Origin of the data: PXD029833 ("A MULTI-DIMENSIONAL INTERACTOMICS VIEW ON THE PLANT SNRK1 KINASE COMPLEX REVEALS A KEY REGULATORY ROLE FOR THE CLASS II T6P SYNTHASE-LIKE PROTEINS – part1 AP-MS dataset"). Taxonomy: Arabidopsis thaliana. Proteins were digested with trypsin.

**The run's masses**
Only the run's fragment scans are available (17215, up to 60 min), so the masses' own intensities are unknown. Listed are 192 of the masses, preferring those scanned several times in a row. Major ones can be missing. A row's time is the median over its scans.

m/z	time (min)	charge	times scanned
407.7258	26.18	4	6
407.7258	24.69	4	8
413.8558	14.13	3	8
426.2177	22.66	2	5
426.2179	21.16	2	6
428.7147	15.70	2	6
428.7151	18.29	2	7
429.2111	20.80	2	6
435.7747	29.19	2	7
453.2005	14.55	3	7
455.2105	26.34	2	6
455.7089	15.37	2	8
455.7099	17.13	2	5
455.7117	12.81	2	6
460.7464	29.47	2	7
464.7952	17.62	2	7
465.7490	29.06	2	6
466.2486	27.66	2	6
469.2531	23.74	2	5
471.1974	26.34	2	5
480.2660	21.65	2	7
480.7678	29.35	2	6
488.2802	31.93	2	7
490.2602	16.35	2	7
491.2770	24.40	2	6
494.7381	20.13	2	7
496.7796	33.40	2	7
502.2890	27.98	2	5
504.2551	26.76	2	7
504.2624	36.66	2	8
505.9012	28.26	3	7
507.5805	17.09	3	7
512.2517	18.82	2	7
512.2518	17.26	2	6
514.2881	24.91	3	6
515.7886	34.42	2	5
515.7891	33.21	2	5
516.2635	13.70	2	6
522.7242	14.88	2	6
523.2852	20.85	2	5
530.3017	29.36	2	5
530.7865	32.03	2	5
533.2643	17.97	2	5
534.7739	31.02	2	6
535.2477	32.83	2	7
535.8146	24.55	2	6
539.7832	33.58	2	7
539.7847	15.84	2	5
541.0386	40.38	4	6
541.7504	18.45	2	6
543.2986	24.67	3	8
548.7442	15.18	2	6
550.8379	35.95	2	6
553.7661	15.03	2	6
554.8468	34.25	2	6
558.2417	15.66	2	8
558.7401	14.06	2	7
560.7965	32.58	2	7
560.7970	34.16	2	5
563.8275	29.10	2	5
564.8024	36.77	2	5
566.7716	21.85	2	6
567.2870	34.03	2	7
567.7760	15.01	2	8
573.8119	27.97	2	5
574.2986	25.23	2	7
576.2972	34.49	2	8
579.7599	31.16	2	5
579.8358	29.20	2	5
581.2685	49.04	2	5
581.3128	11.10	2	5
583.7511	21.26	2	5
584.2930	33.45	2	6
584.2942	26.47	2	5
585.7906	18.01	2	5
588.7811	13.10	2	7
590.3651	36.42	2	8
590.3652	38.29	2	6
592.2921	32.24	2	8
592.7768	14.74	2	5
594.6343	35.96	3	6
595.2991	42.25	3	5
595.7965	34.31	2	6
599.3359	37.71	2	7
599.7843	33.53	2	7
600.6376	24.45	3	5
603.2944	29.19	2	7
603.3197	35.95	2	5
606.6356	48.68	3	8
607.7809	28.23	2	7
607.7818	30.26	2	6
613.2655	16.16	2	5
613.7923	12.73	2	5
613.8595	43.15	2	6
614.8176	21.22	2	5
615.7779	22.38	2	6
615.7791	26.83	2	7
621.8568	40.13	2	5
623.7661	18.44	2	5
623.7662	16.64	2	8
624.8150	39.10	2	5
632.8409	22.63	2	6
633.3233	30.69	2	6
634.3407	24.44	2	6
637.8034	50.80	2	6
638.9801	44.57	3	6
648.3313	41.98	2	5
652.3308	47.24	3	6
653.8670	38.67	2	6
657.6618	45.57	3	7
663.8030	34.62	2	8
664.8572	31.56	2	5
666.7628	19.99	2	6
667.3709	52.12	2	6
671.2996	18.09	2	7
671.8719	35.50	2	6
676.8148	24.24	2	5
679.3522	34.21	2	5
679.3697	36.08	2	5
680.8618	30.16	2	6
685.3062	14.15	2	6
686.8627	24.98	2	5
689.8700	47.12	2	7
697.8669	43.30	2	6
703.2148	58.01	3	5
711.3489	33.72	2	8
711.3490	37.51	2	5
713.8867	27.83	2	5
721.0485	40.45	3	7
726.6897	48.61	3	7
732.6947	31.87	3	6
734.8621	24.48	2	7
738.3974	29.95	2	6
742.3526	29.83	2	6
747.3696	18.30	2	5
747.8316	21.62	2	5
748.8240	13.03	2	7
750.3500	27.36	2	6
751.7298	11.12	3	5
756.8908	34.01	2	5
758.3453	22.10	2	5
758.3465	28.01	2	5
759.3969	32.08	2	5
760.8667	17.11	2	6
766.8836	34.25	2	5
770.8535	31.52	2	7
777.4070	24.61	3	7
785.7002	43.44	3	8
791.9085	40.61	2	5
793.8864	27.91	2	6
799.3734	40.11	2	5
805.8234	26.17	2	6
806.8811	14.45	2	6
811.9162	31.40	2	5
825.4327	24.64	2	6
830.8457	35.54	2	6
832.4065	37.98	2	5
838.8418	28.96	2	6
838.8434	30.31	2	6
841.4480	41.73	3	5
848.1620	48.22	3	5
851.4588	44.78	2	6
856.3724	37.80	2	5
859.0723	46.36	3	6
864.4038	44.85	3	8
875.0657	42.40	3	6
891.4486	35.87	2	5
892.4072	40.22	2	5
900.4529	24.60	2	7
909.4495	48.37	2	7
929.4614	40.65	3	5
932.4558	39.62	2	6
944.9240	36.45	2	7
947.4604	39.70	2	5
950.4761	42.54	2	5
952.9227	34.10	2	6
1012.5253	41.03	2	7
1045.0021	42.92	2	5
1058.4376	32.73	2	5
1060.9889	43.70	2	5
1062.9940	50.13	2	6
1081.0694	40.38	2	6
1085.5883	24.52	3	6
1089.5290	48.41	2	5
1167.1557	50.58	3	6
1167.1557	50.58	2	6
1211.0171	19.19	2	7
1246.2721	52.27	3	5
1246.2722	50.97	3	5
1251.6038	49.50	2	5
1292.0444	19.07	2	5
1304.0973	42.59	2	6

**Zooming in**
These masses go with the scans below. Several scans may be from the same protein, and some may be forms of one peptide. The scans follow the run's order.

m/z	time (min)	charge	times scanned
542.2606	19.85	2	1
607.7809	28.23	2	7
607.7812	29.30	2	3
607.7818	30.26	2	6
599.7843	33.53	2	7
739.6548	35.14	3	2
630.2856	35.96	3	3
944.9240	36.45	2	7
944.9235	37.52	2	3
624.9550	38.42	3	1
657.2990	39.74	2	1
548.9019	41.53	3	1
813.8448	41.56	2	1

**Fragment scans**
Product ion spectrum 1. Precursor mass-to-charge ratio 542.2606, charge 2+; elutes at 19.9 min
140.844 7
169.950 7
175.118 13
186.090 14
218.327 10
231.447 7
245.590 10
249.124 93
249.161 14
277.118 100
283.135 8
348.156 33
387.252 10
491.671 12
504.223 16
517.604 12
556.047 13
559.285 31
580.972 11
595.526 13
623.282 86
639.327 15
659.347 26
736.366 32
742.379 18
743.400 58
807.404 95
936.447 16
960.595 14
Best hit: FEAIGNAM(ox)SK, fairly high, 85%; other, very low, 15%
Source protein: Probable alpha,alpha-trehalose-phosphate synthase [UDP-forming] 7 (TPS7, Q9LMI0)
Peak assignments: [(623.282, "y6"), (736.366, "y7"), (807.404, "y8"), (936.447, "y9"), (277.118, "b2"), (348.156, "b3"), (559.285, "y6-CH4SO"), (743.400, "y8-CH4SO"), (249.124, "a2")]

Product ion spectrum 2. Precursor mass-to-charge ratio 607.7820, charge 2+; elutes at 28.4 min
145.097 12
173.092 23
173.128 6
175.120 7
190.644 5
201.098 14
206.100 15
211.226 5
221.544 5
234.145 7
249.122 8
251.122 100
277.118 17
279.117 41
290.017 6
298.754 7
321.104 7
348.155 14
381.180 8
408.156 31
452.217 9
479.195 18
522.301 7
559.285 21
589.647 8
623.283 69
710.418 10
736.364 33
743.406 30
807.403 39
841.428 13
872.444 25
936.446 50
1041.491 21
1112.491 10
Compared with scan 1, the neutral mass is about 131.04 Da heavier. Recurring here: scan 1's y6, y7, y8 and y9. Shifted by that mass: that scan's b2 to 408.156 (b3 here), b3 to 479.195 (b4 here).
Best hit: MFEAIGNAM(ox)SK, high, 99%
Source protein: Probable alpha,alpha-trehalose-phosphate synthase [UDP-forming] 7 (TPS7, Q9LMI0)
Peak assignments: [(234.145, "y2"), (381.180, "y3"), (452.217, "y4"), (623.283, "y6"), (736.364, "y7"), (807.403, "y8"), (936.446, "y9"), (279.117, "b2"), (408.156, "b3"), (479.195, "b4"), (559.285, "y6-CH4SO"), (743.406, "y8-CH4SO"), (872.444, "y9-CH4SO"), (251.122, "a2"), (249.122, "internal-FE-CO"), (277.118, "internal-FE"), (348.155, "internal-FEA")]

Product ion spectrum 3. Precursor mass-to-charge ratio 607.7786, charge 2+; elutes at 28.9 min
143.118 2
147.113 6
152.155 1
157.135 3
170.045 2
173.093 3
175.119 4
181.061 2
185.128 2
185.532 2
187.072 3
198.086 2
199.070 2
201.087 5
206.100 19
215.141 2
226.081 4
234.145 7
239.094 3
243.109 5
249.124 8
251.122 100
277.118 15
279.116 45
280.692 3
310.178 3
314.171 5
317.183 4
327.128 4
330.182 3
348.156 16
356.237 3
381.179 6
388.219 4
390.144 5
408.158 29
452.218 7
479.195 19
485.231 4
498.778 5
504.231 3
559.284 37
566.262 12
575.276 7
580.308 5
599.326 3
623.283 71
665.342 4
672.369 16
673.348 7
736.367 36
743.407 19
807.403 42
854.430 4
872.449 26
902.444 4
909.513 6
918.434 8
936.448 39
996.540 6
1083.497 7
Same precursor as scan 2 and at about the same time. Recurring here: that scan's b4, y2, y3, y4, y6, y7, y8 and y9.
Best hit: MFEAIGNAM(ox)SK, high, 99%
Source protein: Probable alpha,alpha-trehalose-phosphate synthase [UDP-forming] 7 (TPS7, Q9LMI0)
Peak assignments: [(147.113, "y1"), (234.145, "y2"), (381.179, "y3"), (452.218, "y4"), (566.262, "y5"), (623.283, "y6"), (736.367, "y7"), (807.403, "y8"), (936.448, "y9"), (279.116, "b2"), (408.158, "b3"), (479.195, "b4"), (317.183, "y3-CH4SO"), (388.219, "y4-CH4SO"), (559.284, "y6-CH4SO"), (672.369, "y7-CH4SO"), (743.407, "y8-CH4SO"), (872.449, "y9-CH4SO"), (918.434, "y9-H2O"), (390.144, "b3-H2O"), (251.122, "a2"), (157.135, "internal-AI-CO"), (173.093, "internal-EA-CO"), (185.128, "internal-AI"), (201.087, "internal-EA"), (243.109, "internal-GNA"), (249.124, "internal-FE-CO"), (277.118, "internal-FE"), (314.171, "internal-EAI"), (348.156, "internal-FEA")]

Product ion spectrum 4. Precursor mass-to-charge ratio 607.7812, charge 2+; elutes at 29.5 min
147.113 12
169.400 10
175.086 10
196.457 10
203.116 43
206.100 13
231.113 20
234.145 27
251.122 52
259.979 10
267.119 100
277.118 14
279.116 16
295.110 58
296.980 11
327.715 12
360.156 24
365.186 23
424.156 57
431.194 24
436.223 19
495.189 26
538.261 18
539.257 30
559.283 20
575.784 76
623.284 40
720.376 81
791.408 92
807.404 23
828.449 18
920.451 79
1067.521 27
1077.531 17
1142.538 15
Best hit: M(ox)FEAIGNAMSK, high, 99%
Source protein: Probable alpha,alpha-trehalose-phosphate synthase [UDP-forming] 7 (TPS7, Q9LMI0)
Peak assignments: [(147.113, "y1"), (234.145, "y2"), (365.186, "y3"), (436.223, "y4"), (720.376, "y7"), (791.408, "y8"), (920.451, "y9"), (1067.521, "y10"), (295.110, "b2"), (424.156, "b3"), (495.189, "b4"), (231.113, "b2-CH4SO"), (360.156, "b3-CH4SO"), (431.194, "b4-CH4SO"), (267.119, "a2"), (575.784, "parent-CH4SO^2"), (277.118, "internal-FE")]

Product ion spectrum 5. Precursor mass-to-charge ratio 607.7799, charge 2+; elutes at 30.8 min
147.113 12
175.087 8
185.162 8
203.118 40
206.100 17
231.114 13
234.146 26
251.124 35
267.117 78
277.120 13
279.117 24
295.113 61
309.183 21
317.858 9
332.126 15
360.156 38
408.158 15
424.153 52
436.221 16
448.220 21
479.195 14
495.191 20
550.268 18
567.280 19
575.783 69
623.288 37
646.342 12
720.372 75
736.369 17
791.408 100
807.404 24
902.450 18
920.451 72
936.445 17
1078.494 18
The same precursor as scan 4. The peaks in common include that scan's b3, b4, y1, y2, y4, y7, y8 and y9.
Best hit: M(ox)FEAIGNAMSK, high, 98%
Source protein: Probable alpha,alpha-trehalose-phosphate synthase [UDP-forming] 7 (TPS7, Q9LMI0)
Peak assignments: [(147.113, "y1"), (234.146, "y2"), (436.221, "y4"), (550.268, "y5"), (720.372, "y7"), (791.408, "y8"), (920.451, "y9"), (295.113, "b2"), (424.153, "b3"), (495.191, "b4"), (902.450, "y9-H2O"), (231.114, "b2-CH4SO"), (360.156, "b3-CH4SO"), (267.117, "a2"), (575.783, "parent-CH4SO^2"), (277.120, "internal-FE")]

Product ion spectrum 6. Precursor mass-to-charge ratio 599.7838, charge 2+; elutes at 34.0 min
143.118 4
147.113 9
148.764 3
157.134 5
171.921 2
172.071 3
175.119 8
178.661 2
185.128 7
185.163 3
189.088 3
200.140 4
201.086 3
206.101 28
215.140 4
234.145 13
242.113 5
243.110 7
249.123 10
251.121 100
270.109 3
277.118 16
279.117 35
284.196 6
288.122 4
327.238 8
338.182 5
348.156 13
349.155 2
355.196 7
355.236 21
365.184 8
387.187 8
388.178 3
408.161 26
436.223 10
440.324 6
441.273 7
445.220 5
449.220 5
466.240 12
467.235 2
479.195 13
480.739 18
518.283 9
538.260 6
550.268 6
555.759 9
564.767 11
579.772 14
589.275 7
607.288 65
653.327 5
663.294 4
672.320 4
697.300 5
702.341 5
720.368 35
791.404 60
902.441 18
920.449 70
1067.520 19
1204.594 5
Relative to scan 3, this peptide measures about 15.99 Da lighter. The peaks in common include that scan's b2, b3, b4, y1 and y2. Moved by the same mass: that scan's y3 to 365.184, y4 to 436.223, y5 to 550.268, y6 to 607.288, y7 to 720.368.
Best hit: MFEAIGNAMSK, high, 99%
Source protein: Probable alpha,alpha-trehalose-phosphate synthase [UDP-forming] 7 (TPS7, Q9LMI0)
Peak assignments: [(147.113, "y1"), (234.145, "y2"), (365.184, "y3"), (436.223, "y4"), (550.268, "y5"), (607.288, "y6"), (720.368, "y7"), (791.404, "y8"), (920.449, "y9"), (1067.520, "y10"), (279.117, "b2"), (408.161, "b3"), (479.195, "b4"), (348.156, "y3-NH3"), (589.275, "y6-H2O"), (902.441, "y9-H2O"), (251.121, "a2"), (157.134, "internal-AI-CO"), (172.071, "internal-GN"), (185.128, "internal-AI"), (201.086, "internal-EA"), (243.110, "internal-GNA"), (249.123, "internal-FE-CO"), (277.118, "internal-FE")]

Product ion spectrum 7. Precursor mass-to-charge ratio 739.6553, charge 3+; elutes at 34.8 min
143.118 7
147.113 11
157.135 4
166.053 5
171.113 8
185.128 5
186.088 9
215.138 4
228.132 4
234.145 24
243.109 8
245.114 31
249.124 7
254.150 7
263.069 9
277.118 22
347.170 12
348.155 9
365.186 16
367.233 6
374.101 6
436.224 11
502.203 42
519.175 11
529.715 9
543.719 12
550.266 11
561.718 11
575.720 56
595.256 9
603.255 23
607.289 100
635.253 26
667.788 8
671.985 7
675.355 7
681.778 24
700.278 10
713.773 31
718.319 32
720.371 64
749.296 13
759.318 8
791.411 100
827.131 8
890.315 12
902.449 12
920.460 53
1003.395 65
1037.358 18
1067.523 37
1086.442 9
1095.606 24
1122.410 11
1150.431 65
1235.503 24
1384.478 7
Compared with scan 4, this peptide measures about 1002.40 Da heavier. Recurring here: scan 4's y1, y2, y3, y4, y7, y8, y9 and y10.
Best hit: IGDDRSDEDM(ox)FEAIGNAMSK, high, 99%
Source protein: Probable alpha,alpha-trehalose-phosphate synthase [UDP-forming] 7 (TPS7, Q9LMI0)
Peak assignments: [(147.113, "y1"), (234.145, "y2"), (365.186, "y3"), (436.224, "y4"), (550.266, "y5"), (607.289, "y6"), (720.371, "y7"), (791.411, "y8"), (920.460, "y9"), (1067.523, "y10"), (171.113, "b2"), (759.318, "b7"), (1003.395, "b9"), (502.203, "b9^2"), (1150.431, "b10"), (575.720, "b10^2"), (713.773, "b12^2"), (749.296, "b13^2"), (347.170, "y3-H2O"), (348.155, "y3-NH3"), (902.449, "y9-H2O"), (1086.442, "b10-CH4SO"), (143.118, "a2"), (718.319, "parent-CH4SO^3"), (157.135, "internal-AI-CO"), (185.128, "internal-AI"), (186.088, "internal-NA"), (243.109, "internal-GNA"), (249.124, "internal-FE-CO"), (263.069, "internal-DM(ox)"), (277.118, "internal-FE")]

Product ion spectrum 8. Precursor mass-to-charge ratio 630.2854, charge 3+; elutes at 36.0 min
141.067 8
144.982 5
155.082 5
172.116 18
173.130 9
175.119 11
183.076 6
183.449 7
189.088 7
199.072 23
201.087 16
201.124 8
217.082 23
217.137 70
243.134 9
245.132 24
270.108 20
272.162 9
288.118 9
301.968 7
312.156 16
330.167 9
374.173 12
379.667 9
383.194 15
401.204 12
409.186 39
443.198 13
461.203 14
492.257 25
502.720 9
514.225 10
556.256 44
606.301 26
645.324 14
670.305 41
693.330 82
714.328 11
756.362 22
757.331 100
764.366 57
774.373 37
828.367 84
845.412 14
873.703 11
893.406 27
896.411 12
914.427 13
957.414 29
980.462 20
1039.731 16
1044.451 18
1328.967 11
Best hit: MLESLAEASEASNFSM(ox)R, high, 99%
Source protein: Probable alpha,alpha-trehalose-phosphate synthase [UDP-forming] 7 (TPS7, Q9LMI0)
Peak assignments: [(175.119, "y1"), (409.186, "y3"), (556.256, "y4"), (670.305, "y5"), (757.331, "y6"), (828.367, "y7"), (957.414, "y8"), (1044.451, "y9"), (245.132, "b2"), (374.173, "b3"), (461.203, "b4"), (645.324, "b6"), (774.373, "b7"), (845.412, "b8"), (492.257, "y4-CH4SO"), (606.301, "y5-CH4SO"), (693.330, "y6-CH4SO"), (764.366, "y7-CH4SO"), (443.198, "b4-H2O"), (756.362, "b7-H2O"), (914.427, "b9-H2O"), (217.137, "a2"), (173.130, "internal-SL-CO"), (183.076, "internal-AE-H2O"), (189.088, "internal-ES-CO"), (199.072, "internal-ES-H2O"), (201.087, "internal-AE"), (201.124, "internal-SL"), (217.082, "internal-ES"), (243.134, "internal-LE"), (270.108, "internal-EAS-H2O"), (272.162, "internal-SLA"), (288.118, "internal-EAS"), (312.156, "internal-LES-H2O"), (330.167, "internal-LES"), (401.204, "internal-ESLA")]

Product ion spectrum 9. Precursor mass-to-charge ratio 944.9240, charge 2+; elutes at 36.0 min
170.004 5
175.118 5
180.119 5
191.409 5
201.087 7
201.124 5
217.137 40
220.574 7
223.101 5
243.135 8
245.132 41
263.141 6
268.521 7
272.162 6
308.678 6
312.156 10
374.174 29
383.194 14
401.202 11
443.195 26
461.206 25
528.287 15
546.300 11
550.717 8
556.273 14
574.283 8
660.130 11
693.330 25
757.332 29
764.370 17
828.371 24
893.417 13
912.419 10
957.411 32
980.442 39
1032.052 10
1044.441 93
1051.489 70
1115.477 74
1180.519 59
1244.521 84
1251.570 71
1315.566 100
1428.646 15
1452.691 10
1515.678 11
Same neutral mass as scan 8, at another charge and at about the same time. Recurring here: that scan's b2, b3, b4, y1, y6, y7, y8 and y9.
Best hit: MLESLAEASEASNFSM(ox)R, high, 99%
Source protein: Probable alpha,alpha-trehalose-phosphate synthase [UDP-forming] 7 (TPS7, Q9LMI0)
Peak assignments: [(175.118, "y1"), (757.332, "y6"), (828.371, "y7"), (957.411, "y8"), (1044.441, "y9"), (1115.477, "y10"), (1244.521, "y11"), (1315.566, "y12"), (1428.646, "y13"), (1515.678, "y14"), (245.132, "b2"), (374.174, "b3"), (461.206, "b4"), (574.283, "b5"), (693.330, "y6-CH4SO"), (764.370, "y7-CH4SO"), (893.417, "y8-CH4SO"), (980.442, "y9-CH4SO"), (1180.519, "y11-CH4SO"), (443.195, "b4-H2O"), (556.273, "b5-H2O"), (217.137, "a2"), (546.300, "a5"), (201.087, "internal-AE"), (201.124, "internal-SL"), (243.135, "internal-LE"), (272.162, "internal-SLA"), (401.202, "internal-ESLA")]

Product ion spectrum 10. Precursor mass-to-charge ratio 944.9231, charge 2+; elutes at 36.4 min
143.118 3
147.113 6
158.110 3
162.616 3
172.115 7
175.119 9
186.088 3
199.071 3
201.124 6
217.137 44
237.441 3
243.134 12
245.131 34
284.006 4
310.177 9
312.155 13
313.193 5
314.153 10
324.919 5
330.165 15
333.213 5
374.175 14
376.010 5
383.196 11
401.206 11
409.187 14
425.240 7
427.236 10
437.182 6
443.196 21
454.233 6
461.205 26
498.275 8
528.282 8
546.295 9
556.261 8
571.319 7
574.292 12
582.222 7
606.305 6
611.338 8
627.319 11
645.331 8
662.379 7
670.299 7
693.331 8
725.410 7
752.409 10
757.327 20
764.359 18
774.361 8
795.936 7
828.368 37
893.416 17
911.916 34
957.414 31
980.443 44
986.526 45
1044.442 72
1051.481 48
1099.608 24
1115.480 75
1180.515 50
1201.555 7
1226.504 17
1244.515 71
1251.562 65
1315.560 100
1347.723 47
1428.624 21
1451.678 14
The same precursor as scan 9 and at about the same time. Recurring here: that scan's y1, y6, y7, y8, y9, y10, y11 and y12.
Best hit: MLESLAEASEASNFSM(ox)R, high, 99%
Source protein: Probable alpha,alpha-trehalose-phosphate synthase [UDP-forming] 7 (TPS7, Q9LMI0)
Peak assignments: [(175.119, "y1"), (409.187, "y3"), (556.261, "y4"), (670.299, "y5"), (757.327, "y6"), (828.368, "y7"), (957.414, "y8"), (1044.442, "y9"), (1115.480, "y10"), (1244.515, "y11"), (1315.560, "y12"), (245.131, "b2"), (374.175, "b3"), (461.205, "b4"), (574.292, "b5"), (645.331, "b6"), (774.361, "b7"), (606.305, "y5-CH4SO"), (693.331, "y6-CH4SO"), (893.416, "y8-CH4SO"), (980.443, "y9-CH4SO"), (1051.481, "y10-CH4SO"), (1226.504, "y11-H2O"), (1251.562, "y12-CH4SO"), (1451.678, "y14-CH4SO"), (443.196, "b4-H2O"), (627.319, "b6-H2O"), (1201.555, "b12-H2O"), (217.137, "a2"), (546.295, "a5"), (201.124, "internal-SL"), (243.134, "internal-LE"), (312.155, "internal-LES-H2O"), (330.165, "internal-LES"), (401.206, "internal-ESLA")]

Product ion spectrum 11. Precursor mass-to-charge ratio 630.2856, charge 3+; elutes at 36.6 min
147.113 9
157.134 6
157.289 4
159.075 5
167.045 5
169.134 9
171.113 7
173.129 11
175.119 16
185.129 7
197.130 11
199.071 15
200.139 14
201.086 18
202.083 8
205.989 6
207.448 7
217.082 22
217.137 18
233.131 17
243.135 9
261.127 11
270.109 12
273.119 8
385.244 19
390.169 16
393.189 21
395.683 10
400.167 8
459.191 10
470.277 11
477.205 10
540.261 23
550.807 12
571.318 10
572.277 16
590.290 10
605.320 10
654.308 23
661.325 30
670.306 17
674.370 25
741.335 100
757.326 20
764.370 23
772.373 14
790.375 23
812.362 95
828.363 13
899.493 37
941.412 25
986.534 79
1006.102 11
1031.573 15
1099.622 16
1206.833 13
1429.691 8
Best hit: M(ox)LESLAEASEASNFSMR, high, 99%
Source protein: Probable alpha,alpha-trehalose-phosphate synthase [UDP-forming] 7 (TPS7, Q9LMI0)
Peak assignments: [(175.119, "y1"), (393.189, "y3"), (540.261, "y4"), (654.308, "y5"), (741.335, "y6"), (812.362, "y7"), (941.412, "y8"), (261.127, "b2"), (390.169, "b3"), (477.205, "b4"), (590.290, "b5"), (661.325, "b6"), (790.375, "b7"), (197.130, "b2-CH4SO"), (459.191, "b4-H2O"), (572.277, "b5-H2O"), (233.131, "a2"), (157.134, "internal-LA-CO"), (159.075, "internal-AS"), (185.129, "internal-LA"), (199.071, "internal-ES-H2O"), (201.086, "internal-AE"), (202.083, "internal-SN"), (217.082, "internal-ES"), (243.135, "internal-LE"), (273.119, "internal-ASN")]

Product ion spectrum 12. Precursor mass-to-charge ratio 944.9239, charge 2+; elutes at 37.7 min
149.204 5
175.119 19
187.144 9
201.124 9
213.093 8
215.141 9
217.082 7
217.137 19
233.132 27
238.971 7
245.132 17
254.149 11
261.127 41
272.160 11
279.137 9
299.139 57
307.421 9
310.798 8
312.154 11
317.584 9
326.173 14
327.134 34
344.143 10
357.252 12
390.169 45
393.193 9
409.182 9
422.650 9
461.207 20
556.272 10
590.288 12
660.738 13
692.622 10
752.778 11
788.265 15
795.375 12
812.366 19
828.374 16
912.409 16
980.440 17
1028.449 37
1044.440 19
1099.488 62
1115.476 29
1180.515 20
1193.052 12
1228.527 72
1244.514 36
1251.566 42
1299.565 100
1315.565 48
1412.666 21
The same neutral mass as scan 11, in a different charge state. Shared peaks include scan 11's b2, b3, b5, y1, y3 and y7.
Best hit: M(ox)LESLAEASEASNFSMR, high, 99%
Source protein: Probable alpha,alpha-trehalose-phosphate synthase [UDP-forming] 7 (TPS7, Q9LMI0)
Peak assignments: [(175.119, "y1"), (393.193, "y3"), (812.366, "y7"), (1028.449, "y9"), (1099.488, "y10"), (1228.527, "y11"), (1299.565, "y12"), (1412.666, "y13"), (261.127, "b2"), (390.169, "b3"), (590.288, "b5"), (326.173, "b3-CH4SO"), (233.132, "a2"), (201.124, "internal-SL"), (217.082, "internal-ES"), (254.149, "internal-SLA-H2O"), (272.160, "internal-SLA")]

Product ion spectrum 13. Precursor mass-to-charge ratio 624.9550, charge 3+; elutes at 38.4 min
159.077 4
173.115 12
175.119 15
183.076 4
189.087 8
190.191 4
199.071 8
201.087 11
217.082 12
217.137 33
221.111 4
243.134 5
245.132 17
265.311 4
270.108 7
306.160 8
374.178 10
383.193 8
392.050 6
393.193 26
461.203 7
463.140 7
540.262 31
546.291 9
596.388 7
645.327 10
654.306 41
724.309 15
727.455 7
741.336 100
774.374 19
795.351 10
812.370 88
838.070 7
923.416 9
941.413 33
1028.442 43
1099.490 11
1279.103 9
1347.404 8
Against scan 10, this peptide measures about 15.99 Da lighter. Recurring here: scan 10's b2, b3, b4, b6, b7 and y1. Shifted by that mass: that scan's y3 to 393.193, y4 to 540.262, y5 to 654.306, y6 to 741.336, y7 to 812.370.
Best hit: MLESLAEASEASNFSMR, high, 99%
Source protein: Probable alpha,alpha-trehalose-phosphate synthase [UDP-forming] 7 (TPS7, Q9LMI0)
Peak assignments: [(175.119, "y1"), (306.160, "y2"), (393.193, "y3"), (540.262, "y4"), (654.306, "y5"), (741.336, "y6"), (812.370, "y7"), (941.413, "y8"), (1028.442, "y9"), (1099.490, "y10"), (245.132, "b2"), (374.178, "b3"), (461.203, "b4"), (645.327, "b6"), (774.374, "b7"), (724.309, "y6-NH3"), (795.351, "y7-NH3"), (923.416, "y8-H2O"), (217.137, "a2"), (159.077, "internal-AS"), (183.076, "internal-AE-H2O"), (189.087, "internal-ES-CO"), (199.071, "internal-ES-H2O"), (201.087, "internal-AE"), (217.082, "internal-ES"), (243.134, "internal-LE")]

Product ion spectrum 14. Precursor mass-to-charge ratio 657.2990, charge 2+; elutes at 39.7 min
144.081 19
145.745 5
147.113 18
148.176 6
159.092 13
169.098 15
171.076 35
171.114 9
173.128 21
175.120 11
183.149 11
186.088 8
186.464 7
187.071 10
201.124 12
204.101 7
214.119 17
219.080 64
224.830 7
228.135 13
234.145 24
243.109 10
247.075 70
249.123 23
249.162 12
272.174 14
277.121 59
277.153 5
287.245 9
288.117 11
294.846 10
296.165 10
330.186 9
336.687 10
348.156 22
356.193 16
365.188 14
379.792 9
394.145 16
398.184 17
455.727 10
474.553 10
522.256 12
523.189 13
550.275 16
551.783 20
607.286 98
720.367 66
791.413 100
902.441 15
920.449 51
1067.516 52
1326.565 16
Relative to scan 6, this peptide measures about 115.03 Da heavier. The peaks in common include that scan's y2, y3, y5, y6, y7, y8, y9 and y10. Shifted by that mass: that scan's b2 to 394.145 (b3 here), b3 to 523.189 (b4 here).
Best hit: DMFEAIGNAMSK, high, 99%
Source protein: Probable alpha,alpha-trehalose-phosphate synthase [UDP-forming] 7 (TPS7, Q9LMI0)
Peak assignments: [(147.113, "y1"), (234.145, "y2"), (365.188, "y3"), (550.275, "y5"), (607.286, "y6"), (720.367, "y7"), (791.413, "y8"), (920.449, "y9"), (1067.516, "y10"), (247.075, "b2"), (394.145, "b3"), (523.189, "b4"), (348.156, "y3-NH3"), (902.441, "y9-H2O"), (219.080, "a2"), (171.114, "internal-IG"), (186.088, "internal-NA"), (243.109, "internal-GNA"), (249.123, "internal-FE-CO"), (277.121, "internal-FE"), (356.193, "internal-AIGN")]

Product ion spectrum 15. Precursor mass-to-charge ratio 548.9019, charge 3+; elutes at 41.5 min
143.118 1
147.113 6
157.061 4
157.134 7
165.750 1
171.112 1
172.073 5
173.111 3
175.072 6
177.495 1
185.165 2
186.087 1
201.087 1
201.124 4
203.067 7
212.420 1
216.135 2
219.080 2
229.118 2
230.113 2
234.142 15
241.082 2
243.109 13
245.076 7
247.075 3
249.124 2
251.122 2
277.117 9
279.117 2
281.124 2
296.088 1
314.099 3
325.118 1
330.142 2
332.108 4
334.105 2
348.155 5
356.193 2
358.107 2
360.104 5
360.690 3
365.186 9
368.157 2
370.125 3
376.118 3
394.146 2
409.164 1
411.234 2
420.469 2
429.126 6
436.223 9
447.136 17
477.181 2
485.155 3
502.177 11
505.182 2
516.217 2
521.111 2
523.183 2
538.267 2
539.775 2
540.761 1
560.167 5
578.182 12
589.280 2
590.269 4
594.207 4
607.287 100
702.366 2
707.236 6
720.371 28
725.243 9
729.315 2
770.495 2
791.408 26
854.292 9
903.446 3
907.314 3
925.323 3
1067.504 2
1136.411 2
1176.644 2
Relative to scan 14, this peptide measures about 331.10 Da heavier. The peaks in common include scan 14's y1, y2, y3, y6, y7 and y8. Shifted by that mass: that scan's b2 to 578.182 (b5 here), b3 to 725.243 (b6 here), b4 to 854.292 (b7 here).
Best hit: SDEDMFEAIGNAMSK, high, 99%
Source protein: Probable alpha,alpha-trehalose-phosphate synthase [UDP-forming] 7 (TPS7, Q9LMI0)
Peak assignments: [(147.113, "y1"), (234.142, "y2"), (365.186, "y3"), (436.223, "y4"), (607.287, "y6"), (720.371, "y7"), (360.690, "y7^2"), (791.408, "y8"), (203.067, "b2"), (332.108, "b3"), (447.136, "b4"), (578.182, "b5"), (725.243, "b6"), (854.292, "b7"), (925.323, "b8"), (216.135, "y2-H2O"), (348.155, "y3-NH3"), (589.280, "y6-H2O"), (590.269, "y6-NH3"), (702.366, "y7-H2O"), (314.099, "b3-H2O"), (429.126, "b4-H2O"), (560.167, "b5-H2O"), (707.236, "b6-H2O"), (907.314, "b8-H2O"), (175.072, "a2"), (143.118, "internal-IG-CO"), (171.112, "internal-IG"), (172.073, "internal-GN"), (186.087, "internal-NA"), (201.087, "internal-EA"), (219.080, "internal-MS"), (243.109, "internal-GNA"), (245.076, "internal-DE"), (247.075, "internal-DM"), (249.124, "internal-FE-CO"), (251.122, "internal-MF-CO"), (277.117, "internal-FE"), (279.117, "internal-MF"), (356.193, "internal-AIGN"), (358.107, "internal-EDM-H2O"), (360.104, "internal-DED"), (376.118, "internal-EDM"), (394.146, "internal-DMF"), (523.183, "internal-EDMF")]

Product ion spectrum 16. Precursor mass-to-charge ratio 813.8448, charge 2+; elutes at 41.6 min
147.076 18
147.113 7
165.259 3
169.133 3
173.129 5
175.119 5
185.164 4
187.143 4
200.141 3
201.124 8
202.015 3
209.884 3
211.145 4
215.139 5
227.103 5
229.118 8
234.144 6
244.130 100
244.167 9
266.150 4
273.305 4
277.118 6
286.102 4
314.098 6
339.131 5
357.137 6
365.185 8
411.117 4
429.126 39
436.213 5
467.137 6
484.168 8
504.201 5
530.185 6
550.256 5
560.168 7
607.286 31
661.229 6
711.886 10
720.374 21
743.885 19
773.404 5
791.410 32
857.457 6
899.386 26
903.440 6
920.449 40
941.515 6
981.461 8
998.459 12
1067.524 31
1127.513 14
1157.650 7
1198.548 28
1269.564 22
Best hit: SD(-h2o)EDMFEAIGNAMSK, low, 40%; S(-h2o)DEDMFEAIGNAMSK, very low, 20%; SDED(-h2o)MFEAIGNAMSK, very low, 15%; SDE(-h2o)DMFEAIGNAMSK, very low, 15%
Localization is not certain.
Source protein: Probable alpha,alpha-trehalose-phosphate synthase [UDP-forming] 7 (TPS7, Q9LMI0)
Peak assignments (best match): [(147.113, "y1"), (234.144, "y2"), (365.185, "y3"), (550.256, "y5"), (607.286, "y6"), (720.374, "y7"), (791.410, "y8"), (920.449, "y9"), (1067.524, "y10"), (1198.548, "y11"), (314.098, "b3"), (429.126, "b4"), (560.168, "b5"), (773.404, "y8-H2O"), (411.117, "b4-H2O"), (286.102, "a3"), (277.118, "internal-FE")]

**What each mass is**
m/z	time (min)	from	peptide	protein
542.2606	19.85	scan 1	FEAIGNAM(ox)SK	TPS7
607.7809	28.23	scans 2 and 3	MFEAIGNAM(ox)SK	TPS7
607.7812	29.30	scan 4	M(ox)FEAIGNAMSK	TPS7
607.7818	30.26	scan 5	M(ox)FEAIGNAMSK	TPS7
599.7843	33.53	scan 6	MFEAIGNAMSK	TPS7
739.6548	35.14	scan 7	IGDDRSDEDM(ox)FEAIGNAMSK	TPS7
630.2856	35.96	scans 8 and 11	M(ox)LESLAEASEASNFSMR	TPS7
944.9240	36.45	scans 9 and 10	MLESLAEASEASNFSM(ox)R	TPS7
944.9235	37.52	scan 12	M(ox)LESLAEASEASNFSMR	TPS7
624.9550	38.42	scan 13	MLESLAEASEASNFSMR	TPS7
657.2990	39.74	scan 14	DMFEAIGNAMSK	TPS7
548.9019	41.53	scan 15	SDEDMFEAIGNAMSK	TPS7
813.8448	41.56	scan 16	SD(-h2o)EDMFEAIGNAMSK (site uncertain)	TPS7

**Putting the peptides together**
- Scans 1, 2, 3, 4, 5, 6, 7, 8, 9, 10, 11, 12, 13, 14, 15 and 16: 6 peptides of Probable alpha,alpha-trehalose-phosphate synthase [UDP-forming] 7 (TPS7, Q9LMI0). These scans cover residues 776-795 and 829-845 of its 851 residues.